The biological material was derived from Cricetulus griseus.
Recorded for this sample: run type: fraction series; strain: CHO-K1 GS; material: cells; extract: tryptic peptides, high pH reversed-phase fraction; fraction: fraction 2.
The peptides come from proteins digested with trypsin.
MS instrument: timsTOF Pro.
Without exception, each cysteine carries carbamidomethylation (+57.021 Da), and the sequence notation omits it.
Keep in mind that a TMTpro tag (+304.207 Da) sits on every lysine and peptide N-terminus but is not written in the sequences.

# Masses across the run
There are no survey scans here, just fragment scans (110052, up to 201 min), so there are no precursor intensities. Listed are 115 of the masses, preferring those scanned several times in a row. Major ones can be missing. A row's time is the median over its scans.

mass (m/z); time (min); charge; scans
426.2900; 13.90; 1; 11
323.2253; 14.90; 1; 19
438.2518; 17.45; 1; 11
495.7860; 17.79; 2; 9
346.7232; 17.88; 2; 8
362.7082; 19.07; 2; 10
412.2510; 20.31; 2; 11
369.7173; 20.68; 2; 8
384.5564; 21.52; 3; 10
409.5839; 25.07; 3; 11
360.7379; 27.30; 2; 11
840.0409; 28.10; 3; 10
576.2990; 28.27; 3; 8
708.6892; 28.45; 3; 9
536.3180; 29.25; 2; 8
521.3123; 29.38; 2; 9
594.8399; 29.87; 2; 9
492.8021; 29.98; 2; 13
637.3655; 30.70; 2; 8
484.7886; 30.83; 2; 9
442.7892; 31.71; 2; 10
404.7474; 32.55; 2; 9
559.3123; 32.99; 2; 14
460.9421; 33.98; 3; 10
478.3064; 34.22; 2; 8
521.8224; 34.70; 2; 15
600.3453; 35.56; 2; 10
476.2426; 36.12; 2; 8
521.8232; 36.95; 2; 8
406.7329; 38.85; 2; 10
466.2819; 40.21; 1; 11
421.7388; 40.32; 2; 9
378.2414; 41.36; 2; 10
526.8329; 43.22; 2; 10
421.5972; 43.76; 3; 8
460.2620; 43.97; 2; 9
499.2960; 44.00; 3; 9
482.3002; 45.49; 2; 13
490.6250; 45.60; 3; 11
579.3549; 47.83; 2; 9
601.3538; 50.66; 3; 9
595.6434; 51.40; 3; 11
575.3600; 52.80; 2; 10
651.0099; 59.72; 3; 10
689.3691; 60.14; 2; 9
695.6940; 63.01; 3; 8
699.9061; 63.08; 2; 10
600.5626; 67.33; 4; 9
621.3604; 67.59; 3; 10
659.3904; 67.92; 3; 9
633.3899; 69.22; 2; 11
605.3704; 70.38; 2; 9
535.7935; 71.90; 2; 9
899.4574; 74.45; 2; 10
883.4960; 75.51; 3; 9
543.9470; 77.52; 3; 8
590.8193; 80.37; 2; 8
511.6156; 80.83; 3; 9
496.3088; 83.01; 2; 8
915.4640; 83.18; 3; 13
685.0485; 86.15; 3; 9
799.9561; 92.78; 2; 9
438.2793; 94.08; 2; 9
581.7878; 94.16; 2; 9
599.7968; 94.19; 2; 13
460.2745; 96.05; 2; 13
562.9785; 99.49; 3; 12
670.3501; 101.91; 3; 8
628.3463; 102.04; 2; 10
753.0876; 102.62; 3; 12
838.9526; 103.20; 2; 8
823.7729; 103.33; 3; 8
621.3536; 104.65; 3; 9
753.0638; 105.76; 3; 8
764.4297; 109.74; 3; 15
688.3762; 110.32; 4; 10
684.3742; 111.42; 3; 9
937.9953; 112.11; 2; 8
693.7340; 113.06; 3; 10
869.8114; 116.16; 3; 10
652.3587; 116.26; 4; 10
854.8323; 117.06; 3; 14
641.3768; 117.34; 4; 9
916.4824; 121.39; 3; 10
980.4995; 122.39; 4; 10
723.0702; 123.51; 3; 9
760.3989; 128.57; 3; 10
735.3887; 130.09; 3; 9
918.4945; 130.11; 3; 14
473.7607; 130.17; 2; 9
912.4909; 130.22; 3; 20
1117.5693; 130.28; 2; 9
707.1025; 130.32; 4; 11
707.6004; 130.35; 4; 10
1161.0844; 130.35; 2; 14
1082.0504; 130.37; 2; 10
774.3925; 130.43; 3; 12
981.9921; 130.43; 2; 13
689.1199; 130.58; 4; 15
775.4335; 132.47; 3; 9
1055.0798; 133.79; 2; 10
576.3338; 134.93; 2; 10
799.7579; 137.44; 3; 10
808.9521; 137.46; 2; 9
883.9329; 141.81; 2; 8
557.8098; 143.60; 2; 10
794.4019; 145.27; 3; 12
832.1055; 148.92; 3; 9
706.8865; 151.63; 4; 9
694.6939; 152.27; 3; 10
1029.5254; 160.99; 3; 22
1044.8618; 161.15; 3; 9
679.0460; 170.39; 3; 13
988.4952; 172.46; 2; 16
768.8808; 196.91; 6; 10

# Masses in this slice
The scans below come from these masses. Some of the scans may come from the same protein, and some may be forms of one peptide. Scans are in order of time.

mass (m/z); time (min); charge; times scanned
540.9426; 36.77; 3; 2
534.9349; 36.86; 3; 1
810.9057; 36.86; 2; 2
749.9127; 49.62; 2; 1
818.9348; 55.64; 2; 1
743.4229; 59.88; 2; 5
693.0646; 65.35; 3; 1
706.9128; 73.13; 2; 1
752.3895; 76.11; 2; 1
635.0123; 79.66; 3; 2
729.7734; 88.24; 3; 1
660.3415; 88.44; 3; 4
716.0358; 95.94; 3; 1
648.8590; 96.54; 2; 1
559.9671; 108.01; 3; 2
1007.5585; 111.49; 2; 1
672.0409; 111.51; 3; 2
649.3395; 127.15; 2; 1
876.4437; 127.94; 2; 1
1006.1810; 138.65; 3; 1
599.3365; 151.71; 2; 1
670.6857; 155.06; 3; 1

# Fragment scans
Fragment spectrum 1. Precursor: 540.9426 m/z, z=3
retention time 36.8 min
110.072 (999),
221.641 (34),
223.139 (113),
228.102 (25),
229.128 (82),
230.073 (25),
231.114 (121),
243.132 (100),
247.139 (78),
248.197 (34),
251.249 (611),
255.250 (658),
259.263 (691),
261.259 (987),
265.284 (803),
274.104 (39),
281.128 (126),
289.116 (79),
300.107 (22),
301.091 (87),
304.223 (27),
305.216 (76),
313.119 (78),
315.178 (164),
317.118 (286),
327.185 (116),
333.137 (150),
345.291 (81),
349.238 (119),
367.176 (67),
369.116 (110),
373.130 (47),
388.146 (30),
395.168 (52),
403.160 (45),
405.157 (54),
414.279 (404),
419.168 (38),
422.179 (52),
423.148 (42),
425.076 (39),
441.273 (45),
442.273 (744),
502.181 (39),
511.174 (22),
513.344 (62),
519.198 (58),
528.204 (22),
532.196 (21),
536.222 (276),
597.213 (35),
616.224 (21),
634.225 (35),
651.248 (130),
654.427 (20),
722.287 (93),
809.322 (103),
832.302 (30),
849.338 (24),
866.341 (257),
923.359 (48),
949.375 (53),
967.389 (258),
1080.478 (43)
Candidates: {"HVLTGSADNSCR": "very high, 99%"}
From: Eukaryotic translation initiation factor 3 subunit I (Eif3i, A0A8C2MPX7)
Ion assignments:
m/z 110.072: imm(H)
m/z 442.273: b1
m/z 414.279: a1
m/z 317.118: y5-H2O²⁺
m/z 536.222: y4
m/z 967.389: y9
m/z 866.341: y8
m/z 651.248: y5
m/z 809.322: y7
m/z 722.287: y6
m/z 305.216: cleaved tag
m/z 513.344: a2
m/z 519.198: y4-NH3
m/z 405.157: y7²⁺
m/z 949.375: y9-H2O
m/z 422.179: y3
m/z 1080.478: y10
m/z 274.104: int(SAD)
m/z 634.225: y5-NH3
m/z 221.641: b1²⁺
m/z 388.146: int(SADN)
m/z 654.427: b3

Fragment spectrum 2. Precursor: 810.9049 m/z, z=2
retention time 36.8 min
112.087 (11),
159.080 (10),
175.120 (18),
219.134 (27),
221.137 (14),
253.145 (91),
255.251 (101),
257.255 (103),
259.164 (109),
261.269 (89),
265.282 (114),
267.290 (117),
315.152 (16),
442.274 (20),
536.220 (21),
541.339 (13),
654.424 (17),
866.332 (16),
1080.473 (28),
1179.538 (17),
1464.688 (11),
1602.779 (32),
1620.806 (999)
Same neutral mass as scan 1, in a different charge state and at about the same time. Shared peaks include that scan's b1, b3, y4, y8 and y10.
Candidates: {"HVLTGSADNSCR": "high, 90%"}
From: Eukaryotic translation initiation factor 3 subunit I (Eif3i, A0A8C2MPX7)
Ion assignments:
m/z 1620.806: precursor
m/z 1080.473: y10
m/z 536.220: y4
m/z 442.274: b1
m/z 175.120: y1
m/z 1179.538: y11
m/z 654.424: b3
m/z 866.332: y8
m/z 541.339: b2
m/z 112.087: imm(R-NH3)

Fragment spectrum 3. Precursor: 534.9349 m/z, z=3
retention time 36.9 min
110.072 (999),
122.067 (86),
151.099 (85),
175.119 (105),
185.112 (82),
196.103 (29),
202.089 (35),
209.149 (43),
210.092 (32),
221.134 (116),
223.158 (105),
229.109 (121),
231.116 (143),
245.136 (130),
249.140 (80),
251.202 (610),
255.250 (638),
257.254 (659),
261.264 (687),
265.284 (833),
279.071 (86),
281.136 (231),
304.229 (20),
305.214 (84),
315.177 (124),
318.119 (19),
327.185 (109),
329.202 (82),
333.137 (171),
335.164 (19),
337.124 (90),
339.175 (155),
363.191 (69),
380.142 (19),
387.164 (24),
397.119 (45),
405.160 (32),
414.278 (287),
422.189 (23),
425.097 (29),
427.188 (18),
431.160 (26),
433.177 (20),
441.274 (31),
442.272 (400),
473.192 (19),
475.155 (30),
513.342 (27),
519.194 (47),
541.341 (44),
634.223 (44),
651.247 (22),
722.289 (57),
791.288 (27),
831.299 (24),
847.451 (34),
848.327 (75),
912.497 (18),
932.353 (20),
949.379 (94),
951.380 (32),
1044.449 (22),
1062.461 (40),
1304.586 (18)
Against scan 2, the neutral mass is about 18.01 Da lighter. Shared peaks include scan 2's b1, b2 and y1. Shifted by that mass: that scan's y8 to 848.327, y10 to 1062.461.
Candidates: {"HVLTGS[Dehydrated]ADNSCR": "high, 85%"}
From: Eukaryotic translation initiation factor 3 subunit I (Eif3i, A0A8C2MPX7)
Ion assignments:
m/z 110.072: imm(H)
m/z 442.272: b1
m/z 414.278: a1
m/z 175.119: y1
m/z 949.379: y9
m/z 305.214: cleaved tag
m/z 848.327: y8
m/z 722.289: y6
m/z 519.194: y4-NH3
m/z 634.223: y5-NH3
m/z 541.341: b2
m/z 1062.461: y10
m/z 405.160: y3-NH3
m/z 513.342: a2
m/z 831.299: y8-NH3
m/z 651.247: y5
m/z 1044.449: y10-H2O
m/z 932.353: y9-NH3
m/z 318.119: y2-NH3

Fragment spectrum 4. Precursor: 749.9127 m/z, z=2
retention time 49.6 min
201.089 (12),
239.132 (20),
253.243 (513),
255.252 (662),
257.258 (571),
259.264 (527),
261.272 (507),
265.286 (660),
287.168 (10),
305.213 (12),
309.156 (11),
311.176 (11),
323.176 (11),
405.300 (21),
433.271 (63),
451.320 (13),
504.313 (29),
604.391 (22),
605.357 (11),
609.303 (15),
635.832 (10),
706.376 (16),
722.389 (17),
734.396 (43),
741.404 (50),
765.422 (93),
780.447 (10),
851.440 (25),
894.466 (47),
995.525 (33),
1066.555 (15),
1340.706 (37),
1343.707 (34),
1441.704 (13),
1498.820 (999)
Candidates: {"QATEGPCK": "high, 90%"}
From: ATP-dependent zinc metalloprotease YME1L1 (I79_014051, G3HT37)
Ion assignments:
m/z 1498.820: precursor
m/z 765.422: y4
m/z 433.271: b1
m/z 741.404: precursor-NH3²⁺
m/z 894.466: y5
m/z 734.396: b4
m/z 995.525: y6
m/z 504.313: b2
m/z 1066.555: y7
m/z 451.320: y1
m/z 305.213: cleaved tag
m/z 605.357: b3

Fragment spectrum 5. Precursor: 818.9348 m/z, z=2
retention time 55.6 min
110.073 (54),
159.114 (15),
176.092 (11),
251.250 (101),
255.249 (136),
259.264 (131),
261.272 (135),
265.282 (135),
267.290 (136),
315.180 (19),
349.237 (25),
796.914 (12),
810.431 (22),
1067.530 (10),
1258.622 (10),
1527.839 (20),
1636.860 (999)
Candidates: {"QHTFVETESVR": "low, 60%"}
From: Coatomer subunit delta (Arcn1, G3I5S7), if the peptide is right
Ion assignments:
m/z 1636.860: precursor
m/z 110.073: imm(H)
m/z 810.431: precursor-NH3²⁺
m/z 1067.530: y9
m/z 1258.622: b8-H2O

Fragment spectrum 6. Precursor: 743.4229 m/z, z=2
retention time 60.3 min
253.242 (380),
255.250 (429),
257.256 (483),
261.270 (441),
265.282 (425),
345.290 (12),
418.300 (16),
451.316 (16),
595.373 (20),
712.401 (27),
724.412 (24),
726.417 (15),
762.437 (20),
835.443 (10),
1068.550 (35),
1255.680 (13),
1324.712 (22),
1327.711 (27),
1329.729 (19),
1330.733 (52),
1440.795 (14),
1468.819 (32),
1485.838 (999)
Candidates: {"LSEQEGSK": "moderate, 80%", "ISEQSDAK": "very low, 10%"}
From: Solute carrier family 35 member E3 isoform X3 (Slc35e3, A0A8C2MJA7), if the peptide is right
Ion assignments for the leading candidate:
m/z 1485.838: precursor
m/z 1068.550: y7
m/z 724.412: y4
m/z 762.437: b4
m/z 595.373: y3
m/z 418.300: b1
m/z 451.316: y1
m/z 835.443: y5-NH3

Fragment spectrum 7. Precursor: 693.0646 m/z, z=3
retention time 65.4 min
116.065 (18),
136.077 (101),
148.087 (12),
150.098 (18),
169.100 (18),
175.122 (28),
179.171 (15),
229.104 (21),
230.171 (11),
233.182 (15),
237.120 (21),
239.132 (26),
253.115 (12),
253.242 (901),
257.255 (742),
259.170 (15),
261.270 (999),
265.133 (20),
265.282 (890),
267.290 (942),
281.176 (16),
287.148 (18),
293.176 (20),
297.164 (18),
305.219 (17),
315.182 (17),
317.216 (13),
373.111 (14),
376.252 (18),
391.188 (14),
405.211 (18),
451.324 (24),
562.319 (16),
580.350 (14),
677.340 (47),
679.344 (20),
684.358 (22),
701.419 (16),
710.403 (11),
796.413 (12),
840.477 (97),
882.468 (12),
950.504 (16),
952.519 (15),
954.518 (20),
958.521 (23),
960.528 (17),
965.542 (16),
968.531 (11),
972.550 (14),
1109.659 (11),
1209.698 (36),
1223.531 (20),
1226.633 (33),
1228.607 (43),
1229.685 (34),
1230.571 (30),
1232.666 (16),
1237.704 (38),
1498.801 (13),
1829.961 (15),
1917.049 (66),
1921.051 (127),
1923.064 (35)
Candidates: no reliable match

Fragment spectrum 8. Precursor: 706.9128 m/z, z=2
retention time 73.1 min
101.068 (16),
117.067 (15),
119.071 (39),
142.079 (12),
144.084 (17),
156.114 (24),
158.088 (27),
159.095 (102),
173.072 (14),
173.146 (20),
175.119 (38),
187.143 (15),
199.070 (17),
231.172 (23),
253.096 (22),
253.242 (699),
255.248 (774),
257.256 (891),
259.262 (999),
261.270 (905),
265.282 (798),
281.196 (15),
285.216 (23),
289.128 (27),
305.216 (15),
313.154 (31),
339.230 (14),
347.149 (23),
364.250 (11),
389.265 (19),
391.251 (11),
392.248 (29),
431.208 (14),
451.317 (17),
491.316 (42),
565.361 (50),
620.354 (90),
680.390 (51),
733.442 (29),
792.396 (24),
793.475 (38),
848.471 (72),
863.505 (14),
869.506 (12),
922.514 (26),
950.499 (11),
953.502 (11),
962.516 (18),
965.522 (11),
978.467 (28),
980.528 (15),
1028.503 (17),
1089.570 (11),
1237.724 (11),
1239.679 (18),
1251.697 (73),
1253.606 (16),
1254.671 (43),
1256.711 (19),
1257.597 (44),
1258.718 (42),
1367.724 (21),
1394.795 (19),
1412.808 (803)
Candidates: {"SVEIDNK": "high, 90%"}
From: ATP-dependent zinc metalloprotease YME1L1 (I79_014051, G3HT37)
Ion assignments:
m/z 620.354: b3
m/z 848.471: b5
m/z 680.390: y3
m/z 565.361: y2
m/z 491.316: b2
m/z 793.475: y4
m/z 392.248: b1
m/z 733.442: b4
m/z 922.514: y5
m/z 962.516: b6
m/z 451.317: y1
m/z 305.216: cleaved tag
m/z 364.250: a1

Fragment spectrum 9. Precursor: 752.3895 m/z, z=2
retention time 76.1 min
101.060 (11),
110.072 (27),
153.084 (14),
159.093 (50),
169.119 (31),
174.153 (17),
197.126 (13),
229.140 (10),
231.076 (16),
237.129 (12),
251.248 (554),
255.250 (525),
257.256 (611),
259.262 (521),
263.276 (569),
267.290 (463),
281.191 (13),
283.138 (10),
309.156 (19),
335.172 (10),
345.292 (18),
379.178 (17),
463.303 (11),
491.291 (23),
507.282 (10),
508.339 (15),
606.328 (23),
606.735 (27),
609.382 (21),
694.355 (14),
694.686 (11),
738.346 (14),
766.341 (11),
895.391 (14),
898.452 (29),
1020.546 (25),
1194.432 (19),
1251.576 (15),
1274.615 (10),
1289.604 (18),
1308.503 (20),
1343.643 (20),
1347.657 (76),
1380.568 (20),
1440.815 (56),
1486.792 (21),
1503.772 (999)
Candidates: {"WDCETGK": "low, 55%"}
From: Eukaryotic translation initiation factor 3 subunit I (Eif3i, A0A8C2MPX7), if the peptide is right
Ion assignments:
m/z 1503.772: precursor
m/z 159.093: imm(W)
m/z 898.452: y5
m/z 606.328: b2
m/z 491.291: b1
m/z 609.382: y3
m/z 508.339: y2
m/z 738.346: a3
m/z 895.391: b4
m/z 766.341: b3
m/z 463.303: a1

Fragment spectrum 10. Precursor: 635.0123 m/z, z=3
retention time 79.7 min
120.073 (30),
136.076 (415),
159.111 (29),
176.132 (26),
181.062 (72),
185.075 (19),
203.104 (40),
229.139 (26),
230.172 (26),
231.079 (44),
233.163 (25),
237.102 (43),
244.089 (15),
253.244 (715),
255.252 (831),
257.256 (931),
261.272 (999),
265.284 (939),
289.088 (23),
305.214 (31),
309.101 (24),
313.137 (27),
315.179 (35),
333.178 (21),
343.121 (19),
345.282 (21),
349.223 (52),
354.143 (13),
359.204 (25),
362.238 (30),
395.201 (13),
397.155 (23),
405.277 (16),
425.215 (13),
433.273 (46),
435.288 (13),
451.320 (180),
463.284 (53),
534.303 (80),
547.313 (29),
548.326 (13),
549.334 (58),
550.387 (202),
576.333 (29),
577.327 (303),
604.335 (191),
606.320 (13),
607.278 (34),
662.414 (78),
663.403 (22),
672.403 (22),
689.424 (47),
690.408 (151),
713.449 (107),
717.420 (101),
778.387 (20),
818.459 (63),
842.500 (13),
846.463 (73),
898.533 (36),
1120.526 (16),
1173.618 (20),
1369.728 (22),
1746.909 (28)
Candidates: {"GTNIQENEYVK": "high, 90%"}
From: Protein pelota homolog (Pelo, G3HDZ6)
Ion assignments:
m/z 136.076: imm(Y)
m/z 577.327: b3
m/z 550.387: y2
m/z 451.320: y1
m/z 690.408: b4
m/z 713.449: y3
m/z 662.414: a4
m/z 818.459: b5
m/z 549.334: a3
m/z 463.284: b2
m/z 305.214: cleaved tag
m/z 362.238: b1
m/z 672.403: b4-H2O
m/z 435.288: a2
m/z 842.500: y4

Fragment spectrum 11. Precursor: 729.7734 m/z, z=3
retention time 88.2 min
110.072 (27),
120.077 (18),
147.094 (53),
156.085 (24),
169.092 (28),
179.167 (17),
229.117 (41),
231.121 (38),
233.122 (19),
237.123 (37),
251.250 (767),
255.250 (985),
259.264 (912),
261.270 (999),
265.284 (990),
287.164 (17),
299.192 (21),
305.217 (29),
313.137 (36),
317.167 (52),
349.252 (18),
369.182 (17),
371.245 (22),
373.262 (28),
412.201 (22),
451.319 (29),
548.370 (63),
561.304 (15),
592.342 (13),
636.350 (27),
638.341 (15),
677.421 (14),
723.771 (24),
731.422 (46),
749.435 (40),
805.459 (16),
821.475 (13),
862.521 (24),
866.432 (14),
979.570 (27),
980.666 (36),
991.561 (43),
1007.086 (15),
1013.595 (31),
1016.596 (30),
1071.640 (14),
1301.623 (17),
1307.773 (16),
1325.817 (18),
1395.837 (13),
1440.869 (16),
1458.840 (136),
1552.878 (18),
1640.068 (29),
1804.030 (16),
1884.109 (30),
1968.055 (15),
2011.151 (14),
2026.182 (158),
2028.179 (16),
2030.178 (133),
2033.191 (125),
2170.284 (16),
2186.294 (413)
Candidates: {"TETIIETDKPK": "high, 90%"}
From: Coatomer subunit delta (Arcn1, G3I5S7)
Ion assignments:
m/z 548.370: y2
m/z 731.422: b4-H2O
m/z 991.561: b6
m/z 749.435: b4
m/z 980.666: y3
m/z 451.319: y1
m/z 636.350: b3
m/z 723.771: precursor-H2O³⁺
m/z 862.521: b5
m/z 1307.773: y6-H2O

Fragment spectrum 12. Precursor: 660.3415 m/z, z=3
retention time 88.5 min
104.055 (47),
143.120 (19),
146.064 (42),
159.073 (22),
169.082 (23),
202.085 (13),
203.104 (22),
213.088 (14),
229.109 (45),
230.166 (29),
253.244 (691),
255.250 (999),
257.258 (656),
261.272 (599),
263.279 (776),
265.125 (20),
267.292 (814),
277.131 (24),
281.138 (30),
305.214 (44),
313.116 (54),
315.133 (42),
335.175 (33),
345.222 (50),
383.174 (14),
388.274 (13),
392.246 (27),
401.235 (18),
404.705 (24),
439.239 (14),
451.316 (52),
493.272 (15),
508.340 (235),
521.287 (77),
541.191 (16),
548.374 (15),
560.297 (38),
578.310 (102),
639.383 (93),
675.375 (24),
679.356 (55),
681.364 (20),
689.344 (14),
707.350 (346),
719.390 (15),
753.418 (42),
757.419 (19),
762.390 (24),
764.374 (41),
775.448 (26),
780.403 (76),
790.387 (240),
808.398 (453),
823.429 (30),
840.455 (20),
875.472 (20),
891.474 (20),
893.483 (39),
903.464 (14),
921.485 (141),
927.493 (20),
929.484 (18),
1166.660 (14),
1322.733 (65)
Candidates: {"SEGETIMSSNMGK": "very high, 99%"}
From: Coatomer subunit delta (Arcn1, G3I5S7)
Ion assignments:
m/z 808.398: b5
m/z 707.350: b4
m/z 790.387: b5-H2O
m/z 508.340: y2
m/z 921.485: b6
m/z 578.310: b3
m/z 639.383: y3
m/z 521.287: b2
m/z 780.403: a5
m/z 679.356: a4
m/z 451.316: y1
m/z 104.055: imm(M)
m/z 305.214: cleaved tag
m/z 753.418: y4
m/z 893.483: a6
m/z 560.297: b3-H2O
m/z 823.429: y5-NH3
m/z 392.246: b1
m/z 840.455: y5
m/z 927.493: y6
m/z 689.344: b4-H2O
m/z 903.464: b6-H2O

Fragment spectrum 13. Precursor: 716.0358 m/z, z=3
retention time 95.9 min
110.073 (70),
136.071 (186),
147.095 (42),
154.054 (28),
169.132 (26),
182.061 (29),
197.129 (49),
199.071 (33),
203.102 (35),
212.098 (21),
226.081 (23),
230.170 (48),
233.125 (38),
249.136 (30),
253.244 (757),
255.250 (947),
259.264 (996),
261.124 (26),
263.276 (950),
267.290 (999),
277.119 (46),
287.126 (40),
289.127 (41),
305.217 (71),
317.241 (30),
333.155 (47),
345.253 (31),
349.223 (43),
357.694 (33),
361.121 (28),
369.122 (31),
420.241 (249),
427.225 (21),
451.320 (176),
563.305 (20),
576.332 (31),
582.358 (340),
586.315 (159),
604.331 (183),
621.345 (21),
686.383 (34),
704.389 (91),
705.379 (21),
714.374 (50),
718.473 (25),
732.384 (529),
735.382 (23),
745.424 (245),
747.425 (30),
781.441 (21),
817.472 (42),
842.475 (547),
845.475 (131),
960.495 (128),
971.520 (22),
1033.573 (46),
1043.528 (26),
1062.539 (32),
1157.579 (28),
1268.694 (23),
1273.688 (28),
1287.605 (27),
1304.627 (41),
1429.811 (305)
Candidates: {"DPSQIDTNEPYMK": "very high, 99%"}
From: Eukaryotic translation initiation factor 3 subunit I (Eif3i, A0A8C2MPX7)
Ion assignments:
m/z 842.475: y4
m/z 732.384: b4
m/z 582.358: y2
m/z 420.241: b1
m/z 745.424: y3
m/z 604.331: b3
m/z 451.320: y1
m/z 586.315: b3-H2O
m/z 845.475: b5
m/z 960.495: b6
m/z 704.389: a4
m/z 305.217: cleaved tag
m/z 714.374: b4-H2O
m/z 817.472: a5
m/z 1304.627: b9
m/z 576.332: a3
m/z 1157.579: b8-H2O
m/z 1287.605: b9-NH3
m/z 1043.528: b7-H2O
m/z 971.520: y5

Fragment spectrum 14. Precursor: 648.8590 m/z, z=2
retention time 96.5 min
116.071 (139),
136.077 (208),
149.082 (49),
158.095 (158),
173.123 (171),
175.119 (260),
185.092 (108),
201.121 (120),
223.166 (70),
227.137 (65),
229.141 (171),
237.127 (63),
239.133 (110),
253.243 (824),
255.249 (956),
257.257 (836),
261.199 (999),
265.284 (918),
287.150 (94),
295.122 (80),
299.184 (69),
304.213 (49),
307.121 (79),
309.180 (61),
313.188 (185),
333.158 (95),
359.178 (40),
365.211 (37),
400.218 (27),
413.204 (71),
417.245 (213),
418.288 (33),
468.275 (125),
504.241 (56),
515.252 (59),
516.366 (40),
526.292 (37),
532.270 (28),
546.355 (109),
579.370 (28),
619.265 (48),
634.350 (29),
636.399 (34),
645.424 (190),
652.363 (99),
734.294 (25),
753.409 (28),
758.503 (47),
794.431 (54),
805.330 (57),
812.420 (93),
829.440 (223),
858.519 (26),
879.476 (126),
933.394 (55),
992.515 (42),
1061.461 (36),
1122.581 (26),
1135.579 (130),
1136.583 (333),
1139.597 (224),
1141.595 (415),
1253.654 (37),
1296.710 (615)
Candidates: {"YPSLDLER": "high, 90%"}
From: Heterochromatin protein 1-binding protein 3 (Hp1bp3, G3I486)
Ion assignments:
m/z 1296.710: precursor
m/z 175.119: y1
m/z 829.440: y7
m/z 417.245: y3
m/z 136.077: imm(Y)
m/z 158.095: y1-NH3
m/z 468.275: b1
m/z 652.363: b3
m/z 812.420: y7-NH3
m/z 515.252: y4-NH3
m/z 634.350: b3-H2O
m/z 532.270: y4
m/z 400.218: y3-NH3
m/z 1122.581: b7

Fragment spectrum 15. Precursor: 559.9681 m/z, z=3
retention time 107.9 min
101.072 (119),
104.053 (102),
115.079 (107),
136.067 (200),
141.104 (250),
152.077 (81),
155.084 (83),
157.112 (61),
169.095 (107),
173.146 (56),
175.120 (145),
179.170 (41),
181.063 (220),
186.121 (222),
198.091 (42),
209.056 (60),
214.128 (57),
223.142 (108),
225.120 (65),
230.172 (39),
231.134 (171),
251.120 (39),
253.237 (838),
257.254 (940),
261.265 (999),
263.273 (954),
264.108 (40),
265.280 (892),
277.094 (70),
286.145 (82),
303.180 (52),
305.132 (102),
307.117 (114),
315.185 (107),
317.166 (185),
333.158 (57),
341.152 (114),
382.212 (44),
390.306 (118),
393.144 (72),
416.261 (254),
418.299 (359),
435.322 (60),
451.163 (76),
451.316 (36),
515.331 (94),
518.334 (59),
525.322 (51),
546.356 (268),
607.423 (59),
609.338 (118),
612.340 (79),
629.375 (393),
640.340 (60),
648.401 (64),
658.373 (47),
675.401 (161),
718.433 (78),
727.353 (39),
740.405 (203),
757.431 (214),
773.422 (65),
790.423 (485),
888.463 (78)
Candidates: {"LQEDMQNVLQR": "very high, 99%"}
From: ATP-dependent zinc metalloprotease YME1L1 (I79_014051, G3HT37)
Ion assignments:
m/z 790.423: b4
m/z 629.375: y5
m/z 418.299: b1
m/z 546.356: b2
m/z 416.261: y3
m/z 757.431: y6
m/z 740.405: y6-NH3
m/z 675.401: b3
m/z 175.120: y1
m/z 101.072: imm(Q)
m/z 390.306: a1
m/z 315.185: y5²⁺
m/z 104.053: imm(M)
m/z 515.331: y4
m/z 612.340: y5-NH3
m/z 888.463: y7
m/z 303.180: y2
m/z 658.373: b3-NH3

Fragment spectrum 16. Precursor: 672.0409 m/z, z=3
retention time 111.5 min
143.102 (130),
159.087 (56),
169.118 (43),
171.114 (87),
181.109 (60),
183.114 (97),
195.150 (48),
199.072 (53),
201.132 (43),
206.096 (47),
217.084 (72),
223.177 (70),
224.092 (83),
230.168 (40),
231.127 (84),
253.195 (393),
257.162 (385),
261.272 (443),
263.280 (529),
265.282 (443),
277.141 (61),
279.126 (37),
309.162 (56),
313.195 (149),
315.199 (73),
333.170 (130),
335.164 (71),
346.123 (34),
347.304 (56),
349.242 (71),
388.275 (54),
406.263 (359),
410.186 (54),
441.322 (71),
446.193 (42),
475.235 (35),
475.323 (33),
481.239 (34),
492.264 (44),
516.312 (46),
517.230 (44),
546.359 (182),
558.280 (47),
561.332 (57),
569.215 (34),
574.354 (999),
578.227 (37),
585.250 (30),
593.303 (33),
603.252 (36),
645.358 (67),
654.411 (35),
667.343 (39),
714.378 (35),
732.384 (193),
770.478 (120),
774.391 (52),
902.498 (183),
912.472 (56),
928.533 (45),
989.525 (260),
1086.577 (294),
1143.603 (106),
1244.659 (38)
Candidates: {"TPAPVTGPSGLSEEVLR": "very high, 99%"}
From: EMILIN-1 (Emilin1, G3GXS2)
Ion assignments:
m/z 574.354: b3
m/z 406.263: b1
m/z 1086.577: y10
m/z 989.525: y9
m/z 732.384: y6
m/z 902.498: y8
m/z 546.359: a3
m/z 770.478: b5
m/z 1143.603: y11
m/z 645.358: y5
m/z 516.312: y4
m/z 928.533: b7
m/z 1244.659: y12
m/z 714.378: y6-H2O
m/z 346.123: int(SEE)
m/z 475.323: a2

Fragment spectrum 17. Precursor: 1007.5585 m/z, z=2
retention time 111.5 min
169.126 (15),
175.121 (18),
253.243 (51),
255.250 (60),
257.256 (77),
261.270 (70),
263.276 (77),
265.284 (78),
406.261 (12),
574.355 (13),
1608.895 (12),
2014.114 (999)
Candidates: {"TPAPVTGPSGLSEEVLR": "low, 60%"}
From: EMILIN-1 (Emilin1, G3GXS2), if the peptide is right
Ion assignments:
m/z 2014.114: precursor
m/z 175.121: y1
m/z 574.355: b3
m/z 406.261: b1

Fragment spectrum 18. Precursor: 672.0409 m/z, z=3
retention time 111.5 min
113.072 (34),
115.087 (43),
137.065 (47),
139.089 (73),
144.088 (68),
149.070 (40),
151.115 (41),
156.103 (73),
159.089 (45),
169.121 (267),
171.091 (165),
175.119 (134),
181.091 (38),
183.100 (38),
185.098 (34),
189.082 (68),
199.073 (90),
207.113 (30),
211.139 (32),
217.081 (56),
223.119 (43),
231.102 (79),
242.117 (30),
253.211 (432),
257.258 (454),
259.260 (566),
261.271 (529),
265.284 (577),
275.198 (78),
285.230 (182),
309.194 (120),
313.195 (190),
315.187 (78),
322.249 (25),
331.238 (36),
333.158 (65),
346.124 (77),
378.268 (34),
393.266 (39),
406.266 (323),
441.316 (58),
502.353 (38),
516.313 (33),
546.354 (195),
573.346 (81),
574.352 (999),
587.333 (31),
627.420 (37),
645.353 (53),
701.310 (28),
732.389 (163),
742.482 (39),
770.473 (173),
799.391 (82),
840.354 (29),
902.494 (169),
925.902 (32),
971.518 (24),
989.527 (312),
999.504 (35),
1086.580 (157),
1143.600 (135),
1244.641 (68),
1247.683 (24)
Same precursor as scan 16 and at about the same time. Shared peaks include scan 16's y4, y5, y6, y8, y9, y10, y11 and y12.
Candidates: {"TPAPVTGPSGLSEEVLR": "very high, 99%"}
From: EMILIN-1 (Emilin1, G3GXS2)
Ion assignments:
m/z 574.352: b3
m/z 406.266: b1
m/z 989.527: y9
m/z 546.354: a3
m/z 770.473: b5
m/z 902.494: y8
m/z 732.389: y6
m/z 1086.580: y10
m/z 1143.600: y11
m/z 175.119: y1
m/z 346.124: int(SEE)
m/z 1244.641: y12
m/z 645.353: y5
m/z 742.482: a5
m/z 378.268: a1
m/z 516.313: y4
m/z 971.518: y9-H2O

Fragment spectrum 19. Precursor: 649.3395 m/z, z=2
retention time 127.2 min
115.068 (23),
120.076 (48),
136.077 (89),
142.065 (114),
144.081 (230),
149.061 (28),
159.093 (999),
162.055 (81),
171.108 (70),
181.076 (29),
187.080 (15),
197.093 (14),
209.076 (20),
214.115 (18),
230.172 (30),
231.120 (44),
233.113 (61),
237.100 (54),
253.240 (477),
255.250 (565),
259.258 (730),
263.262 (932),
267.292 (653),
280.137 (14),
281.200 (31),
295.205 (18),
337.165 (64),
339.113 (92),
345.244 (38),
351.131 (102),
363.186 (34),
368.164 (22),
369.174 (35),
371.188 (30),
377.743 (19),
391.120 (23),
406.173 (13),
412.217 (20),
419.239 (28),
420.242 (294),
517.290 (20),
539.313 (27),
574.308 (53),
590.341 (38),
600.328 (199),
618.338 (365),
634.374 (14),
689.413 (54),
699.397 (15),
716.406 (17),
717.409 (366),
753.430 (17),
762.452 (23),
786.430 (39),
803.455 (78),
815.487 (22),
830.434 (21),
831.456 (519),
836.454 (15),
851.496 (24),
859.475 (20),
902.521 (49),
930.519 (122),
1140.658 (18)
Candidates: {"DPTVNVWY": "very high, 98%"}
From: Eukaryotic translation initiation factor 3 subunit I (Eif3i, A0A8C2MPX7)
Ion assignments:
m/z 159.093: imm(W)
m/z 831.456: b5
m/z 717.409: b4
m/z 618.338: b3
m/z 420.242: b1
m/z 600.328: b3-H2O
m/z 930.519: b6
m/z 136.077: imm(Y)
m/z 803.455: a5
m/z 689.413: a4
m/z 902.521: a6
m/z 590.341: a3
m/z 368.164: y2
m/z 412.217: int(PTVN)
m/z 517.290: b2
m/z 699.397: b4-H2O

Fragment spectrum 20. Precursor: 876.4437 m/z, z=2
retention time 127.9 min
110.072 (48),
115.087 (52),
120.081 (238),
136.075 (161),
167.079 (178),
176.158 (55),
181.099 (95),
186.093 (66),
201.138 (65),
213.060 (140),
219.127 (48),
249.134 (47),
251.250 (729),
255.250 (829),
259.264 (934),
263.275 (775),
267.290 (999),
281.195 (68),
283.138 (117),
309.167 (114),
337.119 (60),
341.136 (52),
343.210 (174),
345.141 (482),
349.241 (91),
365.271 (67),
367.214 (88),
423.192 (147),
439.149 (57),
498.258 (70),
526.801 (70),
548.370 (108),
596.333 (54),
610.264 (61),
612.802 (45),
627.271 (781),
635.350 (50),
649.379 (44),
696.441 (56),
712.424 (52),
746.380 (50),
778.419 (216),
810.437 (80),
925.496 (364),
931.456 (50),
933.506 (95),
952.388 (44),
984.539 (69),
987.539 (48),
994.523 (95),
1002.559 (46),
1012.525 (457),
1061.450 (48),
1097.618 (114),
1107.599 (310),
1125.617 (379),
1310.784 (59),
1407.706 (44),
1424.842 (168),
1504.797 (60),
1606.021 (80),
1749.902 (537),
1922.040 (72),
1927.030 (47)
Candidates: {"SGSLEFSIPGQPND": "very high, 99%"}
From: Coatomer subunit delta (Arcn1, G3I5S7)
Ion assignments:
m/z 627.271: y6
m/z 345.141: y3
m/z 1012.525: b7
m/z 1125.617: b8
m/z 925.496: b6
m/z 1107.599: b8-H2O
m/z 120.081: imm(F)
m/z 778.419: b5
m/z 283.138: int(PGQ)
m/z 1097.618: a8
m/z 994.523: b7-H2O
m/z 1504.797: b12
m/z 649.379: b4

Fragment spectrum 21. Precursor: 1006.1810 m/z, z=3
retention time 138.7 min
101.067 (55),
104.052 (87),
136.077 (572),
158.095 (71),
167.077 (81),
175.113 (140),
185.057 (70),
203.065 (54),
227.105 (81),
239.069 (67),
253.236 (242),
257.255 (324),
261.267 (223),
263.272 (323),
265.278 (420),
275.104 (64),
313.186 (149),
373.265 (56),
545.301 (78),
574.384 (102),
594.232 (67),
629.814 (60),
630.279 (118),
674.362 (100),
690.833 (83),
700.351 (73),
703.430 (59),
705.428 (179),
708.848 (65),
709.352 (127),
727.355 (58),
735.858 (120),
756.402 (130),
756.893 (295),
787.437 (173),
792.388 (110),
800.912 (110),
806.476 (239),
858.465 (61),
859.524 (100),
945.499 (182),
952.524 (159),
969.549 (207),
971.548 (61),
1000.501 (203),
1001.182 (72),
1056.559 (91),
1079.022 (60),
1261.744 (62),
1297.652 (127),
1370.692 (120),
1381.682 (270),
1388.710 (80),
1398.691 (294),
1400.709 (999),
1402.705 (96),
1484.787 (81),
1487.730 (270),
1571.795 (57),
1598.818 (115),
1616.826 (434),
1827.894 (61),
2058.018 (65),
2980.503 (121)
Candidates: {"LGVMTYSDSGTLSPETQSAIEQEIR": "very high, 99%"}
From: ATP-dependent zinc metalloprotease YME1L1 (I79_014051, G3HT37)
Ion assignments:
m/z 1400.709: y12
m/z 136.077: imm(Y)
m/z 1616.826: b13
m/z 1398.691: b11-H2O
m/z 1487.730: y13
m/z 806.476: b5
m/z 969.549: b6
m/z 1000.501: precursor-NH3³⁺
m/z 945.499: y8
m/z 705.428: b4
m/z 787.437: y6
m/z 1297.652: b10-H2O
m/z 735.858: y13-NH3²⁺
m/z 1598.818: b13-H2O
m/z 800.912: y14²⁺
m/z 792.388: y14-NH3²⁺
m/z 574.384: b3
m/z 1056.559: b7
m/z 104.052: imm(M)
m/z 545.301: y4
m/z 158.095: y1-NH3
m/z 185.057: int(SD-H2O)
m/z 858.465: y7
m/z 1827.894: y17-H2O
m/z 203.065: int(SD)

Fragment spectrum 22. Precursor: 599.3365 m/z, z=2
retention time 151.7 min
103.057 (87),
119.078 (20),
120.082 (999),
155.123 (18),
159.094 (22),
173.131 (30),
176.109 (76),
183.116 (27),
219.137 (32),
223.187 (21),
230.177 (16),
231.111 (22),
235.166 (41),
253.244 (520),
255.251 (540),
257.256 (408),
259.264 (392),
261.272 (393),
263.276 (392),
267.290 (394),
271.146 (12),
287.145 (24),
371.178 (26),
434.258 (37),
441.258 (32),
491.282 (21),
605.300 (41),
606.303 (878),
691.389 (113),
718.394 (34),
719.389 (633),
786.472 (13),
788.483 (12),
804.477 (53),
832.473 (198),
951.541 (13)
Candidates: {"EGDLLFTV": "very high, 98%"}
From: Eukaryotic translation initiation factor 3 subunit I (Eif3i, A0A8C2MPX7)
Ion assignments:
m/z 120.082: imm(F)
m/z 606.303: b3
m/z 719.389: b4
m/z 832.473: b5
m/z 804.477: a5
m/z 434.258: b1
m/z 219.137: y2
m/z 491.282: b2

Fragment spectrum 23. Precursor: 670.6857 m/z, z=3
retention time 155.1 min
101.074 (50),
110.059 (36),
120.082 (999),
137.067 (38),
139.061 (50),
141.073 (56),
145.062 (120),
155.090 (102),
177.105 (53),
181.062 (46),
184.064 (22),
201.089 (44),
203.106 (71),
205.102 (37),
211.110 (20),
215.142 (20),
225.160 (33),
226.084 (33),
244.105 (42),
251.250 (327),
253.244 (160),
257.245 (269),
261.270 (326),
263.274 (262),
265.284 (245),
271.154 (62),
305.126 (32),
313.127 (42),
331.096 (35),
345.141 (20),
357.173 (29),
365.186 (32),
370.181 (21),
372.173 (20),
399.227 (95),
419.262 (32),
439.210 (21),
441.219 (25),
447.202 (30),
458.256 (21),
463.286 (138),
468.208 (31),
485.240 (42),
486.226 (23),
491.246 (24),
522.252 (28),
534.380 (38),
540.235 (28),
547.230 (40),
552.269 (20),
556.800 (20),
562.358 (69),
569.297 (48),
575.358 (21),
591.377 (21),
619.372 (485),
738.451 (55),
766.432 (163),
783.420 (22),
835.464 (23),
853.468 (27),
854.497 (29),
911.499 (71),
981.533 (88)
Candidates: {"GTVGFSGAELENLVNQA": "low, 60%"}
From: ATP-dependent zinc metalloprotease YME1L1 (I79_014051, G3HT37), if the peptide is right
Ion assignments:
m/z 120.082: imm(F)
m/z 619.372: b4
m/z 766.432: b5
m/z 463.286: b2
m/z 981.533: b8
m/z 562.358: b3
m/z 738.451: a5
m/z 201.089: y2-NH3
m/z 853.468: b6
m/z 835.464: b6-H2O
m/z 591.377: a4
m/z 372.173: int(ELE)
m/z 345.141: int(SGAE)

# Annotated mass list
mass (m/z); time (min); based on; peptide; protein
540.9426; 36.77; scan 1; HVLTGSADNSCR; Eif3i
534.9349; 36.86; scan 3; HVLTGS[Dehydrated]ADNSCR; Eif3i
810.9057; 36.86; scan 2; HVLTGSADNSCR; Eif3i
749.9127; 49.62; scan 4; QATEGPCK; ATP-dependent zinc metalloprotease YME1L1 (G3HT37)
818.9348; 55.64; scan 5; QHTFVETESVR (uncertain); Arcn1, if the peptide is right
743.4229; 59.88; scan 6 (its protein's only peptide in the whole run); LSEQEGSK (uncertain); Slc35e3, if the peptide is right (rests on one peptide)
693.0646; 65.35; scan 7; not assigned; -
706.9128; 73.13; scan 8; SVEIDNK; ATP-dependent zinc metalloprotease YME1L1 (G3HT37)
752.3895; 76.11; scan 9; WDCETGK (uncertain); Eif3i, if the peptide is right
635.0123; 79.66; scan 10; GTNIQENEYVK; Pelo
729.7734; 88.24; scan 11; TETIIETDKPK; Arcn1
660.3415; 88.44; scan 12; SEGETIMSSNMGK; Arcn1
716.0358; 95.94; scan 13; DPSQIDTNEPYMK; Eif3i
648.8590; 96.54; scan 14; YPSLDLER; Hp1bp3
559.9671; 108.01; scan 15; LQEDMQNVLQR; ATP-dependent zinc metalloprotease YME1L1 (G3HT37)
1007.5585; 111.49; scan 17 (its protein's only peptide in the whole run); TPAPVTGPSGLSEEVLR (uncertain); Emilin1, if the peptide is right (rests on one peptide)
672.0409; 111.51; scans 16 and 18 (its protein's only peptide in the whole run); TPAPVTGPSGLSEEVLR; Emilin1 (rests on one peptide)
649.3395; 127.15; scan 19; DPTVNVWY; Eif3i
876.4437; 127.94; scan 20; SGSLEFSIPGQPND; Arcn1
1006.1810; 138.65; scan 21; LGVMTYSDSGTLSPETQSAIEQEIR; ATP-dependent zinc metalloprotease YME1L1 (G3HT37)
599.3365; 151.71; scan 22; EGDLLFTV; Eif3i
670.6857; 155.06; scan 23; GTVGFSGAELENLVNQA (uncertain); ATP-dependent zinc metalloprotease YME1L1 (G3HT37), if the peptide is right

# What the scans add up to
- Scans 1, 2, 3, 13, 19 and 22: 4 peptides of Eukaryotic translation initiation factor 3 subunit I (Eif3i, A0A8C2MPX7). These scans cover residues 30-37, 40-47, 75-86 and 138-150 of its 334 residues. Scan 9 may belong here too.
- Scans 4, 8, 15 and 21: 4 peptides of ATP-dependent zinc metalloprotease YME1L1 (I79_014051, G3HT37). These scans cover residues 184-191, 569-579, 801-807 and 914-938 of its 989 residues. Scan 23 may belong here too.
- Scans 11, 12 and 20: 3 peptides of Coatomer subunit delta (Arcn1, G3I5S7). These scans cover residues 201-211, 244-256 and 451-464 of its 511 residues. Scan 5 may belong here too.